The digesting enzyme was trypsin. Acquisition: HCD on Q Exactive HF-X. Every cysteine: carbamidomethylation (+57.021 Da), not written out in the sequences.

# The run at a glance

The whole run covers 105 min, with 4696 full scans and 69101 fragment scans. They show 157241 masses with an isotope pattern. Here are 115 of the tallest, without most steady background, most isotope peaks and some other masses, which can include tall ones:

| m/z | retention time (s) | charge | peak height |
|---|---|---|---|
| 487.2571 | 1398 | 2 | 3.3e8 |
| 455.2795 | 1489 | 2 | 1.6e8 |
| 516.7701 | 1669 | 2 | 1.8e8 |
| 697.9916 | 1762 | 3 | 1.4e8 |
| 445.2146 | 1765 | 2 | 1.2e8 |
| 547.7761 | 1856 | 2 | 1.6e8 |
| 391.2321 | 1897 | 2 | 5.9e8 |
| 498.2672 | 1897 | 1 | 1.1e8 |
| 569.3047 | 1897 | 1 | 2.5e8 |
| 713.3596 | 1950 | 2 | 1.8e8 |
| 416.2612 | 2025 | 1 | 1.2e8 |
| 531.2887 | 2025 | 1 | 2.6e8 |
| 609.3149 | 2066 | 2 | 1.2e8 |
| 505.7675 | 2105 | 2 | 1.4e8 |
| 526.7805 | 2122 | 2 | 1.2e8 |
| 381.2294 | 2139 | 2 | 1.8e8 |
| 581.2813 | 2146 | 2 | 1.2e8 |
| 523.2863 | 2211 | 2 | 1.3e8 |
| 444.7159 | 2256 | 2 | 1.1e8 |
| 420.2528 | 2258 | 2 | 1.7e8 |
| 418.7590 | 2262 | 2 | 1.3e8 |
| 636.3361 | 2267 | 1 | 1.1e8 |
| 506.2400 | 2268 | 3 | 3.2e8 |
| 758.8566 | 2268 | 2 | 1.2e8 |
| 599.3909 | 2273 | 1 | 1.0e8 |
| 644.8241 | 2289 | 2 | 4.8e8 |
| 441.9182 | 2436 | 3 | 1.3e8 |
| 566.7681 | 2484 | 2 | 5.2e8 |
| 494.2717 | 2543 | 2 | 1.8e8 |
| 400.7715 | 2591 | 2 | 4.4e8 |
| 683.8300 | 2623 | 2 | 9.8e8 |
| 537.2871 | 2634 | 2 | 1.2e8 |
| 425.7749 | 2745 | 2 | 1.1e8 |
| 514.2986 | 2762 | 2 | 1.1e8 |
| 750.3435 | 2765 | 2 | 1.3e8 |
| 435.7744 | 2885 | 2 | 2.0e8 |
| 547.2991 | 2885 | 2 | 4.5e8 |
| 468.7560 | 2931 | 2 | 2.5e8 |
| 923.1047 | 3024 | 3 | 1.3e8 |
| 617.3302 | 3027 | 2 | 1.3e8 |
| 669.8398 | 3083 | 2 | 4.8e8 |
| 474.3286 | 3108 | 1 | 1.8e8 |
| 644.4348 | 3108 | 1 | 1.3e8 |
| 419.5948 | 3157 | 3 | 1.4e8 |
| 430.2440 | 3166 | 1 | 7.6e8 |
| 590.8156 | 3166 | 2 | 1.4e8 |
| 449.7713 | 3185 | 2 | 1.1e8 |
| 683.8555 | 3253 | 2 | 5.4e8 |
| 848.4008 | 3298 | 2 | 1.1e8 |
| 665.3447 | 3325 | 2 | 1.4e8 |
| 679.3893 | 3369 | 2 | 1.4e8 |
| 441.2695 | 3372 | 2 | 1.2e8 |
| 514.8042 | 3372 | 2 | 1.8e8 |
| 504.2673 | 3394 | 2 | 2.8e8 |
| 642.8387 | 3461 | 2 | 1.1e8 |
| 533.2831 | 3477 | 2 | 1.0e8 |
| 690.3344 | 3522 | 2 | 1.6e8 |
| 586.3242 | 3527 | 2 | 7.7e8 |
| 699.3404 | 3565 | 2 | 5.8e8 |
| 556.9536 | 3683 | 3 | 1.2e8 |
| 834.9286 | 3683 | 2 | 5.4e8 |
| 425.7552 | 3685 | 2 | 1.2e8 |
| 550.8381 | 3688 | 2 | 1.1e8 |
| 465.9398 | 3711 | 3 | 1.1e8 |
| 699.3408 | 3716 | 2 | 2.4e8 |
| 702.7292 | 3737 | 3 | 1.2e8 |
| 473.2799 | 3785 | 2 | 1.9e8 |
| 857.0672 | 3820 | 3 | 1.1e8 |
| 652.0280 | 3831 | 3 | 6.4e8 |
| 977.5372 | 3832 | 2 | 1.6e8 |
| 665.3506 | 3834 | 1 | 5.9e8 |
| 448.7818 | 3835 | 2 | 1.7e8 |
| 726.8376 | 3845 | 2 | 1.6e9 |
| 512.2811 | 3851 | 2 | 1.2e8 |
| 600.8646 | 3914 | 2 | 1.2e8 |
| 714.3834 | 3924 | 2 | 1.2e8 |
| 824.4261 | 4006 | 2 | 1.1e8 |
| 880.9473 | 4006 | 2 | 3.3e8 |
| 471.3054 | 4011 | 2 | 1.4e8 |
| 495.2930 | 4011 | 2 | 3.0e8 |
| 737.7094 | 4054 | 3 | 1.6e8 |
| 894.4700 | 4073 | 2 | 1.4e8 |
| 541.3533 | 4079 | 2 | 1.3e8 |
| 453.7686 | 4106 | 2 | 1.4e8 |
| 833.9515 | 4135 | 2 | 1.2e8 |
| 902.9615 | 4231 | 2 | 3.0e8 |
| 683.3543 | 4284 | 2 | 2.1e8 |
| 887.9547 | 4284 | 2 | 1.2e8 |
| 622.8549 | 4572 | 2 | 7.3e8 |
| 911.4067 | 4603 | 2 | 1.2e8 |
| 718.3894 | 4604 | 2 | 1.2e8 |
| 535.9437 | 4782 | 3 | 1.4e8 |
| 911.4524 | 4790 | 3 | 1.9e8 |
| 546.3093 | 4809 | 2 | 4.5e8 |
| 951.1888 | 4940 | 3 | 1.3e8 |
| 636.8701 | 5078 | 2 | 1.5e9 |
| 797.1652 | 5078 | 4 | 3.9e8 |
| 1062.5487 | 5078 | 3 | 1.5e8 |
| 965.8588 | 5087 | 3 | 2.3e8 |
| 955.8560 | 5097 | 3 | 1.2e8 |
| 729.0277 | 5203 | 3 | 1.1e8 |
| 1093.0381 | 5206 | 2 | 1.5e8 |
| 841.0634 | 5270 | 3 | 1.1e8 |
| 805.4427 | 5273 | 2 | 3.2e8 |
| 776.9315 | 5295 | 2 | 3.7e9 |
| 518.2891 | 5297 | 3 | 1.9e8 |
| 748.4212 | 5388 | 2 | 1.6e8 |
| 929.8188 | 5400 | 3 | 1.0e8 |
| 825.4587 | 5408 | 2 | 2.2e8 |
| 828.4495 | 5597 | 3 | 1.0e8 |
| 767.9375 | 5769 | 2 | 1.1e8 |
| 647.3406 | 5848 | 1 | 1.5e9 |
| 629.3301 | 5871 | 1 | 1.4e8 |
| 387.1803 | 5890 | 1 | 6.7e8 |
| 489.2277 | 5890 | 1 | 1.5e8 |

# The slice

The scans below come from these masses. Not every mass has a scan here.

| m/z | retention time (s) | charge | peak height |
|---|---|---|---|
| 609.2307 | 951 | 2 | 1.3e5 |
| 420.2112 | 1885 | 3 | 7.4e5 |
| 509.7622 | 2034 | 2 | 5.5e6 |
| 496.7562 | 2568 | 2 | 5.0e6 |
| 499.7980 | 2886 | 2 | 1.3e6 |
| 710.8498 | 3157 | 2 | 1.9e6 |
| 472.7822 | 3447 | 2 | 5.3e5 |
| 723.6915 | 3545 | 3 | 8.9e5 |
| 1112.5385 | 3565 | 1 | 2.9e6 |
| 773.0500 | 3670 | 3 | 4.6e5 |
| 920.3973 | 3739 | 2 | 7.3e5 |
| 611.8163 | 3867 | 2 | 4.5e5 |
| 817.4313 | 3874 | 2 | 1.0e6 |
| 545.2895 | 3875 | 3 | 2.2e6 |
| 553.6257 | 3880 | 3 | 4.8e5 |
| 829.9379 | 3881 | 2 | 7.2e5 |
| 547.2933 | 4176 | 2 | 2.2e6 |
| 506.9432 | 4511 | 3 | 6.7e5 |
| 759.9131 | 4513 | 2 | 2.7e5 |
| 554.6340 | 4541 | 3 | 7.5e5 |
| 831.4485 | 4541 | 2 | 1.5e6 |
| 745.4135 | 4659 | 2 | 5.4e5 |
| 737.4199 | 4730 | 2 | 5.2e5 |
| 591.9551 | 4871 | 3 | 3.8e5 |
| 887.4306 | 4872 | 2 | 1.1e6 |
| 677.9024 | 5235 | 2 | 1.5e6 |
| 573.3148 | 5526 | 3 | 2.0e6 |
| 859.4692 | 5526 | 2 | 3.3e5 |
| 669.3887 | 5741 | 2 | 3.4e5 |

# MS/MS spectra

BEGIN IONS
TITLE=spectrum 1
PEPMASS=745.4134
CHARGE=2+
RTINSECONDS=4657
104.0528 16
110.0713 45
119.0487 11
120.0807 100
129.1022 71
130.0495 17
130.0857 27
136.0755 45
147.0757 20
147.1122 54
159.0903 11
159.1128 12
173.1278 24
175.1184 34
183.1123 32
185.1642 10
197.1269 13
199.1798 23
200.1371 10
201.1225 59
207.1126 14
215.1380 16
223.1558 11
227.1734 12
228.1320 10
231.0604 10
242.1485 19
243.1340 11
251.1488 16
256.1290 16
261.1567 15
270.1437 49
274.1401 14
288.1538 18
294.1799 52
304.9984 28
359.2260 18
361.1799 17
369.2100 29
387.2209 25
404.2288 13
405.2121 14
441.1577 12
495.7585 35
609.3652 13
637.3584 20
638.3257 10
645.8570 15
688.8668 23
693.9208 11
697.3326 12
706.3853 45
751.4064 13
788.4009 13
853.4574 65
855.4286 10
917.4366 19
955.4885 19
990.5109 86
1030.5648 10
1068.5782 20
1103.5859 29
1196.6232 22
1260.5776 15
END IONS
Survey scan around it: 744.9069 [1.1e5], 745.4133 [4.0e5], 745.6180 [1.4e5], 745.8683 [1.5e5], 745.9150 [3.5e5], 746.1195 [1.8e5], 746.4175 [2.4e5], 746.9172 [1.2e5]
Assignments:
mz,ion
147.1122,y1 +K
294.1799,y2 +F
706.3853,y6
853.4574,y7 +F
990.5109,y8 +H
495.7585,y8++
1103.5859,y9 +L
688.8668,y12++ +SSV
201.1225,b2 +IS
288.1538,b3 +S
387.2209,b4 +V
637.3584,b6 +LH
955.4885,b9 +FGN
1068.5782,b10 +L
129.1022,y1-H2O
130.0857,y1-NH3
404.2288,y3-H2O
405.2121,y3-NH3
183.1123,b2-H2O
270.1437,b3-H2O
369.2100,b4-H2O
173.1278,a2
359.2260,a4
609.3652,a6
200.1371,int NL-CO
223.1558,int LH-CO
228.1320,int NL
242.1485,int LQ
251.1488,int LH
256.1290,int SSV-H2O
274.1401,int SSV
110.0713,imm(H)
120.0807,imm(F)
First choice: ISSVLHFGNLQFK (confidence 99%)

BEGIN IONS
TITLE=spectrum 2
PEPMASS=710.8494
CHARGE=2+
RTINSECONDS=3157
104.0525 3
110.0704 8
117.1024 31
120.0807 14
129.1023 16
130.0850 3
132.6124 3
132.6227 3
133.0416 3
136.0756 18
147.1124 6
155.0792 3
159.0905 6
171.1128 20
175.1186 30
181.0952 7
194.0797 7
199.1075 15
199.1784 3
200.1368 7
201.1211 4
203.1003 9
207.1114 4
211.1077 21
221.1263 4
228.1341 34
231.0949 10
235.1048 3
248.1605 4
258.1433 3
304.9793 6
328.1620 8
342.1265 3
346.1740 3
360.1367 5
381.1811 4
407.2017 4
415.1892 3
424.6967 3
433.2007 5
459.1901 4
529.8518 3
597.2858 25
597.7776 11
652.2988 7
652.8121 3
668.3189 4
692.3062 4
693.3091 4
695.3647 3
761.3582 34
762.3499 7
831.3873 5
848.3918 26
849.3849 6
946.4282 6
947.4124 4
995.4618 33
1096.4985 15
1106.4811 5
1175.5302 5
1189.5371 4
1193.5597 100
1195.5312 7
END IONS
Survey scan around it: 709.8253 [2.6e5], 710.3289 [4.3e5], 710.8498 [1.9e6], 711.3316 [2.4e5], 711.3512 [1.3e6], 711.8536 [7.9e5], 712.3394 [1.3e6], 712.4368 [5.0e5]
Assignments:
mz,ion
175.1186,y1 +R
761.3582,y6
381.1811,y6++
848.3918,y7 +S
424.6967,y7++
995.4618,y8 +F
1096.4985,y9 +T
1193.5597,y10 +P
597.2858,y10++
228.1341,b2 +VQ
652.2988,y11-H2O++
211.1077,b2-NH3
200.1368,a2
171.1128,int PT-CO
181.0952,int PT-H2O
199.1075,int PT
328.1620,int PTF-H2O
346.1740,int PTF
104.0525,imm(M)
120.0807,imm(F)
First choice: VQPTFSPQE(me)MSR (confidence 85%); something else (confidence 15%)

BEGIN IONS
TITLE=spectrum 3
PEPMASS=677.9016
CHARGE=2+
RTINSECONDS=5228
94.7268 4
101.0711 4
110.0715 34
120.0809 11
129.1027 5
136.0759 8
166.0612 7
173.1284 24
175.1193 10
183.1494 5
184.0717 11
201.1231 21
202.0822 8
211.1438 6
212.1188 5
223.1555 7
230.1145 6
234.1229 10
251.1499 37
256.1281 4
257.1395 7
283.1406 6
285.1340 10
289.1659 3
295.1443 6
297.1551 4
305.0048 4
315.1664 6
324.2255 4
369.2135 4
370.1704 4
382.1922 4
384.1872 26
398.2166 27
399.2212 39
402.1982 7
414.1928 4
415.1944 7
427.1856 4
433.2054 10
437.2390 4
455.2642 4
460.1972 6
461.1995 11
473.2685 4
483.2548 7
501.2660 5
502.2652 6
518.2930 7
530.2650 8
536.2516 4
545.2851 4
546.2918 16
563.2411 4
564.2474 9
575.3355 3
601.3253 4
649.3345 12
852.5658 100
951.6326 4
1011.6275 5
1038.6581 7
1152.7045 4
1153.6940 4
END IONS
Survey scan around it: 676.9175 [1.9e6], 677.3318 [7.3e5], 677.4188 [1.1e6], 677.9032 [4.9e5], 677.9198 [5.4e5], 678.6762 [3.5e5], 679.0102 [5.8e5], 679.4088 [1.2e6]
Assignments:
mz,ion
575.3355,y5
1011.6275,y9
230.1145,b2 +QT
129.1027,y1-H2O
101.0711,a1
First choice: QTNPLLILVDTK (confidence 55%); something else (confidence 45%)

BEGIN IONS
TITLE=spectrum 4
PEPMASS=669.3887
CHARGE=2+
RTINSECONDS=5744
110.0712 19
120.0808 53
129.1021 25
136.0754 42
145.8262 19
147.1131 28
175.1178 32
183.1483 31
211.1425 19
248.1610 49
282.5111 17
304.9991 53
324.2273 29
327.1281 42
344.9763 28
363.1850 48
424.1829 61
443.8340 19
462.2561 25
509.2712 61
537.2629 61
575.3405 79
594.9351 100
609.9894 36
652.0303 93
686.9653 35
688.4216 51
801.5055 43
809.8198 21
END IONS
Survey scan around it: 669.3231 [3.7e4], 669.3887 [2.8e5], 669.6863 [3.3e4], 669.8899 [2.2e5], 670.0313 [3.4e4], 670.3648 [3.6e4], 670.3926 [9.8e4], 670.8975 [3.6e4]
Assignments:
mz,ion
147.1131,y1 +K
248.1610,y2 +T
363.1850,y3 +D
462.2561,y4 +V
575.3405,y5 +L
688.4216,y6 +I
801.5055,y7 +L
327.1281,b3 +(pyro)-QTN
424.1829,b4 +P
537.2629,b5 +L
129.1021,y1-H2O
509.2712,a5
183.1483,int PL-CO
211.1425,int PL
324.2273,int PLL
First choice: (pyro)-QTNPLLILVDTK (confidence 99%)

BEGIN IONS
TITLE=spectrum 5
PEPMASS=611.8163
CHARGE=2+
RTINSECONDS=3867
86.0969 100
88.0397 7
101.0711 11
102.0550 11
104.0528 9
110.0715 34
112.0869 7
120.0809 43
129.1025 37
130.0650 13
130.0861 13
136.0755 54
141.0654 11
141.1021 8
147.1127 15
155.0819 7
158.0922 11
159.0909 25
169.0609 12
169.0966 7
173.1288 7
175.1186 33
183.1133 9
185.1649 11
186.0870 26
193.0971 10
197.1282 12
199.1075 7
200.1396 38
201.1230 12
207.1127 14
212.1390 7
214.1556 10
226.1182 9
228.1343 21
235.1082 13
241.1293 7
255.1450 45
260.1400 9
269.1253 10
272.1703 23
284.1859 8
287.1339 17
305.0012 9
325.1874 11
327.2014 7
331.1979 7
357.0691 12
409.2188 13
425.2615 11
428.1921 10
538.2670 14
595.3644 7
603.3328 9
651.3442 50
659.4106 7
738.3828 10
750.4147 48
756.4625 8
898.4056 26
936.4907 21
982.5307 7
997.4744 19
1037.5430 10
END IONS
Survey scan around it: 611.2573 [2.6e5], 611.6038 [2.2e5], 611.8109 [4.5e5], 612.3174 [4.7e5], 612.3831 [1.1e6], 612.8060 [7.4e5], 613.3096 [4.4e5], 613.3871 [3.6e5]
Assignments:
mz,ion
175.1186,y1 +R
538.2670,y4 +E(me)YG
651.3442,y5 +L
750.4147,y6 +V
936.4907,y7 +W
1037.5430,y8 +T
186.0870,b2 +AN
287.1339,b3 +T
169.0609,b2-NH3
269.1253,b3-H2O
158.0922,a2
86.0969,imm(L/I)
112.0869,imm(R-NH3)
136.0755,imm(Y)
159.0909,imm(W)
First choice: ANTWVLE(me)YGR (confidence 70%); something else (confidence 30%)

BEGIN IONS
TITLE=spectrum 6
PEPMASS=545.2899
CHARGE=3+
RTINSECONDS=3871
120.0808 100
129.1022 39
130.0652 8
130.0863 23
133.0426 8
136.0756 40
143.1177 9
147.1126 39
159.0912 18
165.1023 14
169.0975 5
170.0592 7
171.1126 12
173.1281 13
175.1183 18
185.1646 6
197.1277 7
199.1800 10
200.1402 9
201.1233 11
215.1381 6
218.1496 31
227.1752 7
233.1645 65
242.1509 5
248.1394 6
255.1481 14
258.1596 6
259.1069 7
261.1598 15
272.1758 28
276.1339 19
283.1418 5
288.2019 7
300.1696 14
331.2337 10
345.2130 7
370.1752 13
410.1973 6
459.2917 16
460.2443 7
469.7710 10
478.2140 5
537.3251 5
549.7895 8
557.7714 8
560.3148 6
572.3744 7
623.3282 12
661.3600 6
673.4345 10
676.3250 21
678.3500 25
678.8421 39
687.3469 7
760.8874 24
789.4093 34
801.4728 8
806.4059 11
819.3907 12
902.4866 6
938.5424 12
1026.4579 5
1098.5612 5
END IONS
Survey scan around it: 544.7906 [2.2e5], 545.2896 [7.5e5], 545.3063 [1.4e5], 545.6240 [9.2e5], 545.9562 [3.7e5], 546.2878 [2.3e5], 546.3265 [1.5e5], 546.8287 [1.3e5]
Assignments:
mz,ion
147.1126,y1 +K
218.1496,y2 +A
331.2337,y3 +L
459.2917,y5 +GA
572.3744,y6 +I
801.4728,y8 +QT
938.5424,y9 +H
469.7710,y9++
1098.5612,y10 +C
549.7895,y10++
623.3282,y11++ +F
687.3469,y12++ +Q
760.8874,y13++ +F
261.1598,b2 +IF
129.1022,y1-H2O
130.0863,y1-NH3
200.1402,y2-H2O
201.1233,y2-NH3
678.3500,y12-H2O++
678.8421,y12-NH3++
233.1645,a2
143.1177,int IG-CO
171.1126,int IG
197.1277,int TI-H2O
215.1381,int TI
242.1509,int IGA
248.1394,int FQ-CO
276.1339,int FQ
120.0808,imm(F)
133.0426,imm(C(cam))
First choice: IFQFCHQTIGALAK (confidence 99%)

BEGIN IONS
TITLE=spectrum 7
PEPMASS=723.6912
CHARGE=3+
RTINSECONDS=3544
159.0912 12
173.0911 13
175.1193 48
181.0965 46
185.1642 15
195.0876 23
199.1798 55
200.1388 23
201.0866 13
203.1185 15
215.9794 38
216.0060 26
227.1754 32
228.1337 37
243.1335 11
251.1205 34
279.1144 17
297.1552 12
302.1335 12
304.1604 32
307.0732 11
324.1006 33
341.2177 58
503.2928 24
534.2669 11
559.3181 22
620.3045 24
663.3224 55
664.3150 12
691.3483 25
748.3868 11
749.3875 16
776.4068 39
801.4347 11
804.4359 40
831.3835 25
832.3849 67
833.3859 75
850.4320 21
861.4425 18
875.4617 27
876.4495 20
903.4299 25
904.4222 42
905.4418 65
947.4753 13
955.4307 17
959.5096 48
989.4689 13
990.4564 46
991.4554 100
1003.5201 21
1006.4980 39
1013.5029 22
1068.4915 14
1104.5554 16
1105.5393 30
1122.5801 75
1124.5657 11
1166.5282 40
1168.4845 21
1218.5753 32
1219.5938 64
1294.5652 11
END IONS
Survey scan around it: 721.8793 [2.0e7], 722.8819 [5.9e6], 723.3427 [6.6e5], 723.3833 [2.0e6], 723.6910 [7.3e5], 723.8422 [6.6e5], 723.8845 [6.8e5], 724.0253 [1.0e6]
Assignments:
mz,ion
175.1193,y1 +R
503.2928,y4 +SQL
663.3224,y5 +C
776.4068,y6 +L
905.4418,y7 +E
1006.4980,y8 +T
1166.5282,y9 +C
1294.5652,y10 +Q
195.0876,b2 +GH
203.1185,b4++ +PL
691.3483,b8
804.4359,b9 +L
875.4617,b10 +A
1003.5201,b11 +Q
989.4689,y8-NH3
First choice: GHPLGATGLAQCTELCSQLR (confidence 99%)

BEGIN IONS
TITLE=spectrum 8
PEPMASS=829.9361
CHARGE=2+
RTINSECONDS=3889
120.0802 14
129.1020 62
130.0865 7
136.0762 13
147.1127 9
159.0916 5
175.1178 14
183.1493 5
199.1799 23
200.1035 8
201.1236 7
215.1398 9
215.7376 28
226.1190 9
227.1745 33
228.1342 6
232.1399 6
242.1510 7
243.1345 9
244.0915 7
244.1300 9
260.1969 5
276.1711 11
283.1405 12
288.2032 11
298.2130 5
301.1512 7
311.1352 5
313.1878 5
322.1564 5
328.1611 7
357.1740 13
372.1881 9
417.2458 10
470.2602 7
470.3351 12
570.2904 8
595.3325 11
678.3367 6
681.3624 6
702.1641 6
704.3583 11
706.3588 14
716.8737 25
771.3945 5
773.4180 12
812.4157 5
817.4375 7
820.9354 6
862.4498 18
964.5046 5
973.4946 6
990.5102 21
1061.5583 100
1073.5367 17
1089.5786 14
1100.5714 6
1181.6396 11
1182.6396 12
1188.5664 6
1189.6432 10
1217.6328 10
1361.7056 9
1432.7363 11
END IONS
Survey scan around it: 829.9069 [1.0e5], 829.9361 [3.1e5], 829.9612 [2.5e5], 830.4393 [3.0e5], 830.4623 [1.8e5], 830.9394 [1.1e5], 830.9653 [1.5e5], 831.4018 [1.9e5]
Assignments:
mz,ion
175.1178,y1 +R
232.1399,y2 +G
706.3588,y6
862.4498,y8 +GV
990.5102,y9 +Q
1089.5786,y10 +V
1217.6328,y11 +Q
243.1345,b2 +EL
570.2904,b5 +AQQ
973.4946,y9-NH3
215.1398,a2
820.9354,p-H2O++
120.0802,imm(F)
First choice: ELAQQVQGVAQQFGR (confidence 99%)

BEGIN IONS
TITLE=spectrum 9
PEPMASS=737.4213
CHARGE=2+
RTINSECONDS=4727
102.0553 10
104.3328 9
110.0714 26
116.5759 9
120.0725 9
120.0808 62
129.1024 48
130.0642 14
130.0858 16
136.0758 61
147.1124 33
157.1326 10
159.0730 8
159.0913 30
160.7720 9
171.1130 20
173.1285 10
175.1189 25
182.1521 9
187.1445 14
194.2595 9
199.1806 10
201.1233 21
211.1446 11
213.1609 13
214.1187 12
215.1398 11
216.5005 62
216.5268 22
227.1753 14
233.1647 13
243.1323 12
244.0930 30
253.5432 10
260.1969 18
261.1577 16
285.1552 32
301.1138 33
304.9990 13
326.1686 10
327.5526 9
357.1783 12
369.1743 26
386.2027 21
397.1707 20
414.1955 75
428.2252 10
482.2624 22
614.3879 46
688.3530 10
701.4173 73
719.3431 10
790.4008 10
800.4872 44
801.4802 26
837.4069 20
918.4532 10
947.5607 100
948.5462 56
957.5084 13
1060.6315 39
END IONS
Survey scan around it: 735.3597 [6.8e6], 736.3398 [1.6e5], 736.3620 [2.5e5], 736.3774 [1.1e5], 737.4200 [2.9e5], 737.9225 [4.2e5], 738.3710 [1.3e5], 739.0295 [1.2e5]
Assignments:
mz,ion
147.1124,y1 +K
260.1969,y2 +L
614.3879,y6
701.4173,y7 +S
800.4872,y8 +V
947.5607,y9 +F
1060.6315,y10 +I
171.1130,b2 +LG
285.1552,b3 +N
414.1955,b4 +E
957.5084,b9
129.1024,y1-H2O
130.0858,y1-NH3
397.1707,b4-NH3
386.2027,a4
199.1806,int IL-CO
215.1398,int EI-CO
227.1753,int IL
233.1647,int IF-CO
243.1323,int EI
244.0930,int NE
261.1577,int IF
301.1138,int GNE
357.1783,int NEI
102.0553,imm(E)
120.0808,imm(F)
First choice: LGNEIFVSPSGILK (confidence 99%)

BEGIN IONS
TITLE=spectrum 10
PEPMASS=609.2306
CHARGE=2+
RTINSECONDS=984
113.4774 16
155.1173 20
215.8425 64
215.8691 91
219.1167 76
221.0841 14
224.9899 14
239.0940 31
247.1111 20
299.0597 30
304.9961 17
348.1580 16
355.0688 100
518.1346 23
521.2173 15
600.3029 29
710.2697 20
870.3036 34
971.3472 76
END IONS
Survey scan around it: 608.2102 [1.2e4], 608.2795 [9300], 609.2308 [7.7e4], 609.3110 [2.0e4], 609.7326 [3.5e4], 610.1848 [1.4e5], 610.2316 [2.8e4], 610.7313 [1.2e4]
Assignments:
mz,ion
348.1580,y3 +TNN
710.2697,b6
870.3036,b7 +C
971.3472,b8 +T
First choice: DYSSAWCTNN (confidence 40%); something else (confidence 60%)

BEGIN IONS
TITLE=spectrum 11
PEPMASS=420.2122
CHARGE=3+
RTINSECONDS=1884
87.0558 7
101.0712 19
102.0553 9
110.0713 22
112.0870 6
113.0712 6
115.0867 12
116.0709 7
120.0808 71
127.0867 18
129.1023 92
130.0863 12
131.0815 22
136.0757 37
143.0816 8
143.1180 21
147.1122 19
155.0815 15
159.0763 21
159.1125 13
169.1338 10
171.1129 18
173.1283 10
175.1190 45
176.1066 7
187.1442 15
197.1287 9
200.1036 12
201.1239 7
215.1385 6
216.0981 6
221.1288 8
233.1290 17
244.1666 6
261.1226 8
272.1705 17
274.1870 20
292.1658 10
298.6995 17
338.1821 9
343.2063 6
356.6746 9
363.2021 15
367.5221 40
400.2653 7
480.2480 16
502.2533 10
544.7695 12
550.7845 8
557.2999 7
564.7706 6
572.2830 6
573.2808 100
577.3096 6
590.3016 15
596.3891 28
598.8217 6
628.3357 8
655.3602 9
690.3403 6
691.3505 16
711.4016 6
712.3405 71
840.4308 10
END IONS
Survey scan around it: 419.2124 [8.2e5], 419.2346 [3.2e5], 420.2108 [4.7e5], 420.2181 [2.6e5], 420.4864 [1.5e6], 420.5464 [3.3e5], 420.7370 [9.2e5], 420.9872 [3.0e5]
Assignments:
mz,ion
175.1190,y1 +R
338.1821,y2 +Y
712.3405,y5 +PNY
356.6746,y5++
840.4308,y6 +K
502.2533,y7++ +Y
550.7845,y8++ +P
367.5221,y8+++
159.0763,b2 +TG
131.0815,a2
87.0558,imm(N)
112.0870,imm(R-NH3)
136.0757,imm(Y)
First choice: TGPYKPNYYR (confidence 99%)

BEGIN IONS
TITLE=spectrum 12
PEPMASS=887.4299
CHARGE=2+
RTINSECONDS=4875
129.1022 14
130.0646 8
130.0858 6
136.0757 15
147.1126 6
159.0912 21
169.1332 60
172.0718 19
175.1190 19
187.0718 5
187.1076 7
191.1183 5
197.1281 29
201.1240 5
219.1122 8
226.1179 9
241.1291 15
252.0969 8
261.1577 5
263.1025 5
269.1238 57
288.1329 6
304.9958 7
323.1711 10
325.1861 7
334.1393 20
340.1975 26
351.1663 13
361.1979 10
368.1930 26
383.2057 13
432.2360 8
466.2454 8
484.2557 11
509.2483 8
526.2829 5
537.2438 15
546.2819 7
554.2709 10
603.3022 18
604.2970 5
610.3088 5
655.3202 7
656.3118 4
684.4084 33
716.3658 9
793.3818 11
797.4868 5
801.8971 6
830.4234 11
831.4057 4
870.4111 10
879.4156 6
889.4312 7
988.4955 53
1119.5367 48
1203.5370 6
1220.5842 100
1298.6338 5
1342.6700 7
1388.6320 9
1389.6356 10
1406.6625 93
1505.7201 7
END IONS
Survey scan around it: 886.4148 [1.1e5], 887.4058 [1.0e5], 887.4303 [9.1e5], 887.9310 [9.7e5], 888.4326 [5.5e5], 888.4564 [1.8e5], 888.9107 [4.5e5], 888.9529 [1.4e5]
Assignments:
mz,ion
175.1190,y1 +R
361.1979,y2 +W
432.2360,y3 +A
546.2819,y4 +N
603.3022,y5 +G
830.4234,y7 +NL
988.4955,y9 +TG
1119.5367,y10 +M
1220.5842,y11 +T
1406.6625,y12 +W
1505.7201,y13 +V
801.8971,y14++ +P
172.0718,b2 +GN
269.1238,b3 +P
368.1930,b4 +V
554.2709,b5 +W
655.3202,b6 +T
1389.6356,y12-NH3
793.3818,y14-NH3++
252.0969,b3-NH3
351.1663,b4-NH3
537.2438,b5-NH3
241.1291,a3
340.1975,a4
169.1332,int PV-CO
197.1281,int PV
288.1329,int WT
383.2057,int PVW
484.2557,int PVWT
159.0912,imm(W)
First choice: GNPVWTMTGNLGNAWR (confidence 99%)

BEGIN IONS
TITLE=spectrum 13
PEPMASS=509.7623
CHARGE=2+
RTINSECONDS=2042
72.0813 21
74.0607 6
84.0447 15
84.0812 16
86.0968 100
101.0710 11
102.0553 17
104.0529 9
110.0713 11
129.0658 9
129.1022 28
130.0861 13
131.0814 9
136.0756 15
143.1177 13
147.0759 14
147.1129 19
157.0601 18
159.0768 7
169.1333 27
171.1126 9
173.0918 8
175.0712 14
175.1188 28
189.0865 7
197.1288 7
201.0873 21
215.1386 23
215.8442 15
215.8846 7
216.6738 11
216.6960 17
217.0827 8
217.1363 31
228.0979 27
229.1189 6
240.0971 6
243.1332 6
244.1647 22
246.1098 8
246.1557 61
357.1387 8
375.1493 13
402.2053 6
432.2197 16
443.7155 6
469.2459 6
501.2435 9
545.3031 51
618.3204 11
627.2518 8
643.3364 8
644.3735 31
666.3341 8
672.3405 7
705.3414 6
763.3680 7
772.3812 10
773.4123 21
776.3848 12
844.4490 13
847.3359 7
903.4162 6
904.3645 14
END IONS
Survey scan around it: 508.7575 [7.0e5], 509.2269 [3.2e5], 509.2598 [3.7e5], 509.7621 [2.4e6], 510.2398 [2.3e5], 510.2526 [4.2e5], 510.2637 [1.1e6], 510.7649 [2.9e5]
Assignments:
mz,ion
175.1188,y1 +R
246.1557,y2 +A
432.2197,y4 +AD
545.3031,y5 +I
644.3735,y6 +V
773.4123,y7 +E
844.4490,y8 +A
175.0712,b2 +SS
246.1098,b3 +A
375.1493,b4 +E
157.0601,b2-H2O
228.0979,b3-H2O
357.1387,b4-H2O
147.0759,a2
501.2435,p-NH3++
131.0814,int SA-CO
159.0768,int SA
173.0918,int AE-CO
201.0873,int AE
229.1189,int EV
72.0813,imm(V)
84.0447,imm(E-H2O)
86.0968,imm(L/I)
102.0553,imm(E)
First choice: SSAEVIADAR (confidence 99%)

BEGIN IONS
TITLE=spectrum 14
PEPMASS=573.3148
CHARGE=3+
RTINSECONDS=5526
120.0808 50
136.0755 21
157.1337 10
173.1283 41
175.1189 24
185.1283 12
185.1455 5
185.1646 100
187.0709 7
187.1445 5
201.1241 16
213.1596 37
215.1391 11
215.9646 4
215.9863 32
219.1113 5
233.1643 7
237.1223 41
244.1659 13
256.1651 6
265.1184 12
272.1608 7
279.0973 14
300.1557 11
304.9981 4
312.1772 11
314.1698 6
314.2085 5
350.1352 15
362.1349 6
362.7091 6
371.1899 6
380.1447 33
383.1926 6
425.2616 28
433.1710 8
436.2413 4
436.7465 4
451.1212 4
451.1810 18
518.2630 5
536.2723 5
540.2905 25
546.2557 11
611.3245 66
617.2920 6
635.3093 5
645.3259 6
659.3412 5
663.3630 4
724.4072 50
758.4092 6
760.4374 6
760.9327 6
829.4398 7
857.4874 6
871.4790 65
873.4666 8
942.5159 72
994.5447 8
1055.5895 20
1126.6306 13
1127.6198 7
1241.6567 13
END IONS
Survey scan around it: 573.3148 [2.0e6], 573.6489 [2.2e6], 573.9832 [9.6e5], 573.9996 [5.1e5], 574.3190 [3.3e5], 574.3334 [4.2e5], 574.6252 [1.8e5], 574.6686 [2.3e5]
Assignments:
mz,ion
175.1189,y1 +R
312.1772,y2 +H
425.2616,y3 +L
540.2905,y4 +D
611.3245,y5 +A
724.4072,y6 +L
362.7091,y6++
871.4790,y7 +F
436.2413,y7++
942.5159,y8 +A
1055.5895,y9 +L
1126.6306,y10 +A
1241.6567,y11 +D
213.1596,b2 +VL
314.2085,b3 +T
645.3259,b6-H2O
758.4092,b7-H2O
829.4398,b8-H2O
185.1646,a2
157.1337,int AL-CO
185.1283,int AL
187.0709,int DA
187.1445,int LT-CO
215.1391,int LT
219.1113,int AF
237.1223,int TY-CO
256.1651,int ALA
265.1184,int TY
279.0973,int YD
300.1557,int DAL
350.1352,int YDA
362.1349,int TYD-H2O
371.1899,int DALA
380.1447,int TYD
451.1810,int TYDA
120.0808,imm(F)
136.0755,imm(Y)
436.7465,y7++ isotope
First choice: VLTYDALAFLADLHR (confidence 99%)

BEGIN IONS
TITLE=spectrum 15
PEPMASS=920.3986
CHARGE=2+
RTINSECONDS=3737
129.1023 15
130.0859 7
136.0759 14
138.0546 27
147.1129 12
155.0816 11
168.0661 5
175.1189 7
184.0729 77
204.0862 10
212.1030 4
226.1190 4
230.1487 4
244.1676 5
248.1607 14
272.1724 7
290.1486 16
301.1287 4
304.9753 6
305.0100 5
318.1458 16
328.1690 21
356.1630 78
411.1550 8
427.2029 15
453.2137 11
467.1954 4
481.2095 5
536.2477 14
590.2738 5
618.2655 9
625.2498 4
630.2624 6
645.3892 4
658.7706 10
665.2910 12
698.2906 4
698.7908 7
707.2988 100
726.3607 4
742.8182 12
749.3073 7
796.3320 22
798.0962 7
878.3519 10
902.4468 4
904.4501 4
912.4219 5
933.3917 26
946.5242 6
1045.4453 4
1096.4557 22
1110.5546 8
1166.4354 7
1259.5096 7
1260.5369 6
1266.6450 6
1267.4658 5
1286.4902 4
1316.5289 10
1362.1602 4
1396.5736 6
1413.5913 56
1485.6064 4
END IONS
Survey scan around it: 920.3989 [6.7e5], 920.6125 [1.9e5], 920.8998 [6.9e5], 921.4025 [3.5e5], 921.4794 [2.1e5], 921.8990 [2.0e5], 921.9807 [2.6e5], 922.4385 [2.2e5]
Assignments:
mz,ion
147.1129,y1 +K
248.1607,y2 +T
536.2477,y4 +CQ
665.2910,y5 +E
796.3320,y6 +M
933.3917,y7 +H
467.1954,y7++
1096.4557,y8 +Y
1259.5096,y9 +Y
630.2624,y9++
1316.5289,y10 +G
658.7706,y10++
1413.5913,y11 +P
707.2988,y11++
742.8182,y12++ +A
356.1630,b3 +(pyro)-QML
427.2029,b4 +A
129.1023,y1-H2O
130.0859,y1-NH3
230.1487,y2-H2O
1396.5736,y11-NH3
698.2906,y11-H2O++
698.7908,y11-NH3++
328.1690,a3
155.0816,int PG
226.1190,int APG
301.1287,int YH
318.1458,int PGY
481.2095,int PGYY
618.2655,int PGYYH
749.3073,int PGYYHM
136.0759,imm(Y)
First choice: (pyro)-QMLAPGYYHMECQTK (confidence 99%)

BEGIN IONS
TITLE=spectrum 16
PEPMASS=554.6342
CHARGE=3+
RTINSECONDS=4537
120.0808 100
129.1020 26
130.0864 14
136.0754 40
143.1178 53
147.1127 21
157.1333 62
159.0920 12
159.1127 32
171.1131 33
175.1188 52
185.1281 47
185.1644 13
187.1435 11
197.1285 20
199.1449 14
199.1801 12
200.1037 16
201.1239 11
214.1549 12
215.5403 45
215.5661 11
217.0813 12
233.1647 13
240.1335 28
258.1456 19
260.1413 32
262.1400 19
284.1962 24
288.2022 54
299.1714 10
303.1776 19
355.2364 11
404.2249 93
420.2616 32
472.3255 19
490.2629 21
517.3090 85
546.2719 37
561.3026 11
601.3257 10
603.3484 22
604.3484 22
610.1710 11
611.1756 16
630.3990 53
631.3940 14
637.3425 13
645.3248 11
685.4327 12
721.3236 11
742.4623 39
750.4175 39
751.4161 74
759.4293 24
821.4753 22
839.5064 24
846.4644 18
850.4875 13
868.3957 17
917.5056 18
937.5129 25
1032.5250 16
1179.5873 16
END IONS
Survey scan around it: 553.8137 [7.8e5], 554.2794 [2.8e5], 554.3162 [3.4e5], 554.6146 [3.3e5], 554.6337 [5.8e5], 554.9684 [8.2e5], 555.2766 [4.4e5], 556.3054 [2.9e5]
Assignments:
mz,ion
175.1188,y1 +R
303.1776,y2 +Q
404.2249,y3 +T
517.3090,y4 +I
630.3990,y5 +L
759.4293,y6 +E
846.4644,y7 +S
917.5056,y8 +A
1032.5250,y9 +D
1179.5873,y10 +F
185.1281,b2 +AI
284.1962,b3 +V
355.2364,b4 +A
645.3248,y11-H2O++
157.1333,a2
299.1714,int VAQ
120.0808,imm(F)
First choice: AIVAQFDASELITQR (confidence 99%)
Probable co-eluting peptide: GLSVFISDIR (2+), giving b2 171.1131, b3 258.1456, y2 288.2022, y4 490.2629, y5 603.3484, y6 750.4175

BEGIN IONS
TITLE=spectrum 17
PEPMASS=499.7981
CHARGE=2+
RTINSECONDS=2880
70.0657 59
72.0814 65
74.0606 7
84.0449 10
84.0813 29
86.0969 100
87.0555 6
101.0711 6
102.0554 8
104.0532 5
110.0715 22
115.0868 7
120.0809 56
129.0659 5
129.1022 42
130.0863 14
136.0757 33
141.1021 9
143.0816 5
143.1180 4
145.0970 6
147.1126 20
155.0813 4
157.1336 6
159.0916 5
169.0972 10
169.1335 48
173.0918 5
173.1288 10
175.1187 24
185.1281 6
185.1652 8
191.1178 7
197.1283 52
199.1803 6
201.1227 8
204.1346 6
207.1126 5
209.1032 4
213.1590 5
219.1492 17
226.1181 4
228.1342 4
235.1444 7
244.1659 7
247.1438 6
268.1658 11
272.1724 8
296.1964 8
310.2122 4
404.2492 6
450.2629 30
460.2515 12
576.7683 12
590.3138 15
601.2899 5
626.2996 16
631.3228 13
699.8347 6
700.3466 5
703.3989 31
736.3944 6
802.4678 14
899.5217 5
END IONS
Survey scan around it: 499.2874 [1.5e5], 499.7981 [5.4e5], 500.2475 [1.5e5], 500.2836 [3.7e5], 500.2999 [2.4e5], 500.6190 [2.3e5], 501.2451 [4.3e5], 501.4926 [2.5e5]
Assignments:
mz,ion
147.1126,y1 +K
404.2492,y4 +TGV
590.3138,y6 +GE
703.3989,y7 +I
802.4678,y8 +V
899.5217,y9 +P
450.2629,y9++
197.1283,b2 +VP
296.1964,b3 +V
129.1022,y1-H2O
130.0863,y1-NH3
169.1335,a2
185.1652,int VI-CO
213.1590,int VI
310.2122,int PVI
70.0657,imm(P)
72.0814,imm(V)
74.0606,imm(T)
84.0449,imm(E-H2O)
84.0813,imm(K-NH3)
86.0969,imm(L/I)
102.0554,imm(E)
First choice: VPVIGETGVK (confidence 99%)

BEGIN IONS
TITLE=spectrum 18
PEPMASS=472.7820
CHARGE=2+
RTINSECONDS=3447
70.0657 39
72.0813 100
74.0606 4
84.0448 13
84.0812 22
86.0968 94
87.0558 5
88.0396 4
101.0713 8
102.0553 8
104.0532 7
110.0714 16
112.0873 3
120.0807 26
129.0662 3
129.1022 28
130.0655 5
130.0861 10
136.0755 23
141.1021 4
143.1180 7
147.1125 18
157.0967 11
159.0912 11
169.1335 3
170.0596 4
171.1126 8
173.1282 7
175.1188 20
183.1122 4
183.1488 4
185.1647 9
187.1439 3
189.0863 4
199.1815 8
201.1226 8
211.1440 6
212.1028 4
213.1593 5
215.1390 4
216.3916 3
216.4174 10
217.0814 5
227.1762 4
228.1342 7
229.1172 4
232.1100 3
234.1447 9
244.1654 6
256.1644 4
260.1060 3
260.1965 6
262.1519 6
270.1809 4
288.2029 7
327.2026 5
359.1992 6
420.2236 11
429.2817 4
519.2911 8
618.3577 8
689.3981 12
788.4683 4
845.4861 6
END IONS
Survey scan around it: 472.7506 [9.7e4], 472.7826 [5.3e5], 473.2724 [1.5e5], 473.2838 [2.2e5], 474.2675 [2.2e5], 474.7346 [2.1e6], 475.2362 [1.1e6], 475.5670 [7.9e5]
Assignments:
mz,ion
147.1125,y1 +K
234.1447,y2 +S
420.2236,y3 +W
519.2911,y4 +V
618.3577,y5 +V
689.3981,y6 +A
788.4683,y7 +V
845.4861,y8 +G
157.0967,b2 +VG
256.1644,b3 +V
327.2026,b4 +A
130.0861,y1-NH3
129.1022,a2
228.1342,int GVA
270.1809,int VAV
72.0813,imm(V)
84.0812,imm(K-NH3)
159.0912,imm(W)
First choice: VGVAVVWSK (confidence 99%)

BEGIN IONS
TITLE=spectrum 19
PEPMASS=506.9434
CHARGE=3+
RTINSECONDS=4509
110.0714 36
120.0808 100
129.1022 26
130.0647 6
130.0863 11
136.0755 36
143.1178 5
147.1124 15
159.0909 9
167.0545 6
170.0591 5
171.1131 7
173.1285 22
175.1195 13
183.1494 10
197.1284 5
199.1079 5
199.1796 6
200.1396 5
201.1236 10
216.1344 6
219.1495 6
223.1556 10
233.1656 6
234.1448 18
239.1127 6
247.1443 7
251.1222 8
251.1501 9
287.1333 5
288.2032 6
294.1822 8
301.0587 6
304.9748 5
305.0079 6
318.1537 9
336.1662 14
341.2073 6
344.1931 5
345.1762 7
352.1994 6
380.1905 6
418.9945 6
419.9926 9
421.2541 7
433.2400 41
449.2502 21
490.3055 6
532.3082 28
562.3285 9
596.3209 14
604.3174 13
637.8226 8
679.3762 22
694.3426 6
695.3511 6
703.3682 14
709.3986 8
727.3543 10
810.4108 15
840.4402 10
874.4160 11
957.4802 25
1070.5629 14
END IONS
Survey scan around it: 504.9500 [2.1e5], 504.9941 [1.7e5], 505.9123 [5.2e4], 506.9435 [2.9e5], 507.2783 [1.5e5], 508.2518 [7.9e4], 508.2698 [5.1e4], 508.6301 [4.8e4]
Assignments:
mz,ion
147.1124,y1 +K
234.1448,y2 +S
433.2400,y4 +AQ
532.3082,y5 +V
679.3762,y6 +F
810.4108,y7 +M
957.4802,y8 +F
1070.5629,y9 +L
604.3174,y10++ +H
703.3682,y12++ +PT
449.2502,b4
562.3285,b5 +L
709.3986,b6 +F
840.4402,b7 +M
129.1022,y1-H2O
130.0863,y1-NH3
216.1344,y2-H2O
344.1931,y3-H2O
345.1762,y3-NH3
294.1822,b3-H2O
183.1494,a2
421.2541,a4
143.1178,int VA-CO
171.1131,int VA
199.1079,int PT
219.1495,int FV-CO
223.1556,int HL-CO
239.1127,int TH
247.1443,int FV
251.1501,int HL
287.1333,int AQS
318.1537,int PTH-H2O
336.1662,int PTH
352.1994,int THL
596.3209,int PTHLF
727.3543,int PTHLFM
110.0714,imm(H)
120.0808,imm(F)
First choice: IPTHLFMFVAQSK (confidence 99%)

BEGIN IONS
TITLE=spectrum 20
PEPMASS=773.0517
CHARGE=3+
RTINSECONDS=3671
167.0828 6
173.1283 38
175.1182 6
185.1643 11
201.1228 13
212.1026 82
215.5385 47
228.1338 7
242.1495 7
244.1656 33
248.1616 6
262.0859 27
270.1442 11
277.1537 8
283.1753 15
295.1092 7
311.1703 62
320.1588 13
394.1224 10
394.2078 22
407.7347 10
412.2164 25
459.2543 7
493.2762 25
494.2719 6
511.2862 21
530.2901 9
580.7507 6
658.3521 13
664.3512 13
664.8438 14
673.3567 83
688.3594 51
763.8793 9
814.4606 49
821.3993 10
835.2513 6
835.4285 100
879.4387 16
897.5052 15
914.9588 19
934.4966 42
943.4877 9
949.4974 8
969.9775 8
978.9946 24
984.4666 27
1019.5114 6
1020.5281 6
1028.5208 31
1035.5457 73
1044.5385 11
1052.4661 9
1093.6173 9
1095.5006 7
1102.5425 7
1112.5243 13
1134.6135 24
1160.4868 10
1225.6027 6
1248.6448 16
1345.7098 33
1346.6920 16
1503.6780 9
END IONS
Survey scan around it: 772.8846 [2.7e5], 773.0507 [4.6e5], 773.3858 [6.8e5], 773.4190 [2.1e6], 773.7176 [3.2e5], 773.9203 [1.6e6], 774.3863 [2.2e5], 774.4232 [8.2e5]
Assignments:
mz,ion
175.1182,y1 +R
814.4606,y7
407.7347,y7++
943.4877,y8 +E
1044.5385,y9 +T
879.4387,y15++
914.9588,y16++ +A
978.9946,y17++ +Q
1028.5208,y18++ +V
262.0859,b2 +TC
1160.4868,b10
580.7507,b10++
1503.6780,b13 +ITE
969.9775,y17-H2O++
1019.5114,y18-H2O++
First choice: TCVQAGEREEITEPVVCALR (confidence 90%)

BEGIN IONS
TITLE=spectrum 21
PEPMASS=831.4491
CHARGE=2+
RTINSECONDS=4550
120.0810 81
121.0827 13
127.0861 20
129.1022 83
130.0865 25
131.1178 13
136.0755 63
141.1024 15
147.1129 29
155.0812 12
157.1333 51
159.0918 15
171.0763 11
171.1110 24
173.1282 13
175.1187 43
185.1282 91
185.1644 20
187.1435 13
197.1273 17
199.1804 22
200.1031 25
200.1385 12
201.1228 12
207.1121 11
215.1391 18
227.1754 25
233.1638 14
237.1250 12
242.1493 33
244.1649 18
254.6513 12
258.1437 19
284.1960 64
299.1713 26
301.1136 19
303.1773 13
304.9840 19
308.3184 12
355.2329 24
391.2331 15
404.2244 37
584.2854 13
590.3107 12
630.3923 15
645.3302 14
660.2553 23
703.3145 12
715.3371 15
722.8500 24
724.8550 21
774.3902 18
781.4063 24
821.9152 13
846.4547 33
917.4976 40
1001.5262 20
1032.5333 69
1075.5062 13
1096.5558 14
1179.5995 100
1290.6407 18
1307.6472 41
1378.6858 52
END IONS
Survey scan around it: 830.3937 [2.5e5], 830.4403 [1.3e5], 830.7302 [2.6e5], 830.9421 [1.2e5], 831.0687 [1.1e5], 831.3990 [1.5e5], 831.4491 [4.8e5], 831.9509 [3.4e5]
The same neutral mass as scan 16, at another charge and at about the same time. The peaks in common include scan 16's b4, y1, y2, y3, y5, y8, y9 and y10.
Assignments:
mz,ion
175.1187,y1 +R
303.1773,y2 +Q
404.2244,y3 +T
630.3923,y5 +LI
917.4976,y8 +ASE
1032.5333,y9 +D
1179.5995,y10 +F
1307.6472,y11 +Q
1378.6858,y12 +A
185.1282,b2 +AI
284.1960,b3 +V
355.2329,b4 +A
1290.6407,y11-NH3
645.3302,y11-H2O++
157.1333,a2
171.1110,int VA
187.1435,int IT-CO
197.1273,int IT-H2O
199.1804,int LI-CO
200.1031,int AQ
215.1391,int IT
227.1754,int LI
299.1713,int VAQ
120.0810,imm(F)
121.0827,imm(F) isotope
First choice: AIVAQFDASELITQR (confidence 99%)

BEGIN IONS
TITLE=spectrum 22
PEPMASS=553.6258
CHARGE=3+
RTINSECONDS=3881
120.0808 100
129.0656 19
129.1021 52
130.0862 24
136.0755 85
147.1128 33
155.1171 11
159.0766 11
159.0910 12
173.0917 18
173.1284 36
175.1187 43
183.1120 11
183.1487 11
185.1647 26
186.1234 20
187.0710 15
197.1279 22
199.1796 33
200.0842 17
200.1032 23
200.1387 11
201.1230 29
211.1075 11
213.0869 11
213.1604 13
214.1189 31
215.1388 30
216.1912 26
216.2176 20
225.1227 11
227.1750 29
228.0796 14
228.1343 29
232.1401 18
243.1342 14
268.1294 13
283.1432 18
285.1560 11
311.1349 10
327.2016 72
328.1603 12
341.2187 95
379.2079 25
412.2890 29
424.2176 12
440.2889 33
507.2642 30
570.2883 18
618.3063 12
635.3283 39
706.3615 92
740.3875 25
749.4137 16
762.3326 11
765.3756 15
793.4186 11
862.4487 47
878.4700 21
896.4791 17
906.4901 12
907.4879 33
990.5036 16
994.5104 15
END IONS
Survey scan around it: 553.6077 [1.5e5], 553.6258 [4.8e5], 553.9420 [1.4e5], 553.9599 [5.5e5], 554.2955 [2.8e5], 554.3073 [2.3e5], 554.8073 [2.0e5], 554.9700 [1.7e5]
The same neutral mass as scan 8, in a different charge state and at about the same time. The peaks in common include scan 8's b2, b5, y1, y2, y6, y8 and y9.
Assignments:
mz,ion
175.1187,y1 +R
232.1401,y2 +G
379.2079,y3 +F
507.2642,y4 +Q
635.3283,y5 +Q
706.3615,y6 +A
862.4487,y8 +GV
990.5036,y9 +Q
243.1342,b2 +EL
570.2883,b5 +AQQ
618.3063,y5-NH3
225.1227,b2-H2O
424.2176,b4-H2O
215.1388,a2
228.1343,int GVA
285.1560,int VQG
328.1603,int AQQ
120.0808,imm(F)
First choice: ELAQQVQGVAQQFGR (confidence 99%)

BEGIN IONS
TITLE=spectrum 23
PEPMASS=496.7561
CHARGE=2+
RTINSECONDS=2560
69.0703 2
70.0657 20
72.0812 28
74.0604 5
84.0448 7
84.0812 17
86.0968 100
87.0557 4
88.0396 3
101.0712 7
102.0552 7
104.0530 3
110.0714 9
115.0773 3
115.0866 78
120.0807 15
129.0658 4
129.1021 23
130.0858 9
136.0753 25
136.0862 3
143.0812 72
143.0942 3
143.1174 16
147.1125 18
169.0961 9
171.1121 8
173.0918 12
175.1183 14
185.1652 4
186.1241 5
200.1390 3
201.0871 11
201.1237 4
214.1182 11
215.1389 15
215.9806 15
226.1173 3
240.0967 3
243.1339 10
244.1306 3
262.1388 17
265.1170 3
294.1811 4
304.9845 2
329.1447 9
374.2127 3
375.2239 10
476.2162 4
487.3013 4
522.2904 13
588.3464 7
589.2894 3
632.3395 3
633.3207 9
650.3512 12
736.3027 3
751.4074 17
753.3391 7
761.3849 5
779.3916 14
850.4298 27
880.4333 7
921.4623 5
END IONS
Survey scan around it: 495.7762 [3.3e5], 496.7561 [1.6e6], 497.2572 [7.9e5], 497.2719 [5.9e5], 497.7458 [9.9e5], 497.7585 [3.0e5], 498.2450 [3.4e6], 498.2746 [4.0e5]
Assignments:
mz,ion
147.1125,y1 +K
262.1388,y2 +D
375.2239,y3 +L
522.2904,y4 +F
650.3512,y5 +Q
779.3916,y6 +E
850.4298,y7 +A
921.4623,y8 +A
143.0812,b2 +AA
214.1182,b3 +A
129.1021,y1-H2O
130.0858,y1-NH3
244.1306,y2-H2O
632.3395,y5-H2O
633.3207,y5-NH3
761.3849,y6-H2O
115.0866,a2
186.1241,a3
173.0918,int AE-CO
201.0871,int AE
329.1447,int AEQ
476.2162,int AEQF
84.0448,imm(E-H2O)
84.0812,imm(K-NH3)
86.0968,imm(L/I)
88.0396,imm(D)
101.0712,imm(Q)
102.0552,imm(E)
120.0807,imm(F)
First choice: AAAEQFLDK (confidence 99%)

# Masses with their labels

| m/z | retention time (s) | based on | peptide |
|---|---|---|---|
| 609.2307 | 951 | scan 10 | DYSSAWCTNN (only a guess) |
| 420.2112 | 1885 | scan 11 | TGPYKPNYYR |
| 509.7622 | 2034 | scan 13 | SSAEVIADAR |
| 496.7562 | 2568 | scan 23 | AAAEQFLDK |
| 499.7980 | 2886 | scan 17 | VPVIGETGVK |
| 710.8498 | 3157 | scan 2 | VQPTFSPQE(me)MSR |
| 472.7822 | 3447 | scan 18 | VGVAVVWSK |
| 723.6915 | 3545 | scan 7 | GHPLGATGLAQCTELCSQLR |
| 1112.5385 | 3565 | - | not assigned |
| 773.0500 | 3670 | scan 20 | TCVQAGEREEITEPVVCALR |
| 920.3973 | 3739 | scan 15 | (pyro)-QMLAPGYYHMECQTK |
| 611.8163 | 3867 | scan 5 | ANTWVLE(me)YGR (uncertain) |
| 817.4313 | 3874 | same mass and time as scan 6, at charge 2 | IFQFCHQTIGALAK |
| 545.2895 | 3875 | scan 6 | IFQFCHQTIGALAK |
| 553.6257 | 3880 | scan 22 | ELAQQVQGVAQQFGR |
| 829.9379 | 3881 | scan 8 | ELAQQVQGVAQQFGR |
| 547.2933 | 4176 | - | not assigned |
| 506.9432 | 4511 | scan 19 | IPTHLFMFVAQSK |
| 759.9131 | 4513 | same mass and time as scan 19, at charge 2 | IPTHLFMFVAQSK |
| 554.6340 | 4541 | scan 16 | AIVAQFDASELITQR |
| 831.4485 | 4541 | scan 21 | AIVAQFDASELITQR |
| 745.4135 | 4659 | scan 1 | ISSVLHFGNLQFK |
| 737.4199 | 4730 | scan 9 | LGNEIFVSPSGILK |
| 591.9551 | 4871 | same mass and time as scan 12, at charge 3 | GNPVWTMTGNLGNAWR |
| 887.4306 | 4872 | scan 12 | GNPVWTMTGNLGNAWR |
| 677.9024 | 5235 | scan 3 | QTNPLLILVDTK (uncertain) |
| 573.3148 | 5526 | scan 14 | VLTYDALAFLADLHR |
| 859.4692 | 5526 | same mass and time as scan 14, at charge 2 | VLTYDALAFLADLHR |
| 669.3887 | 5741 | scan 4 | (pyro)-QTNPLLILVDTK |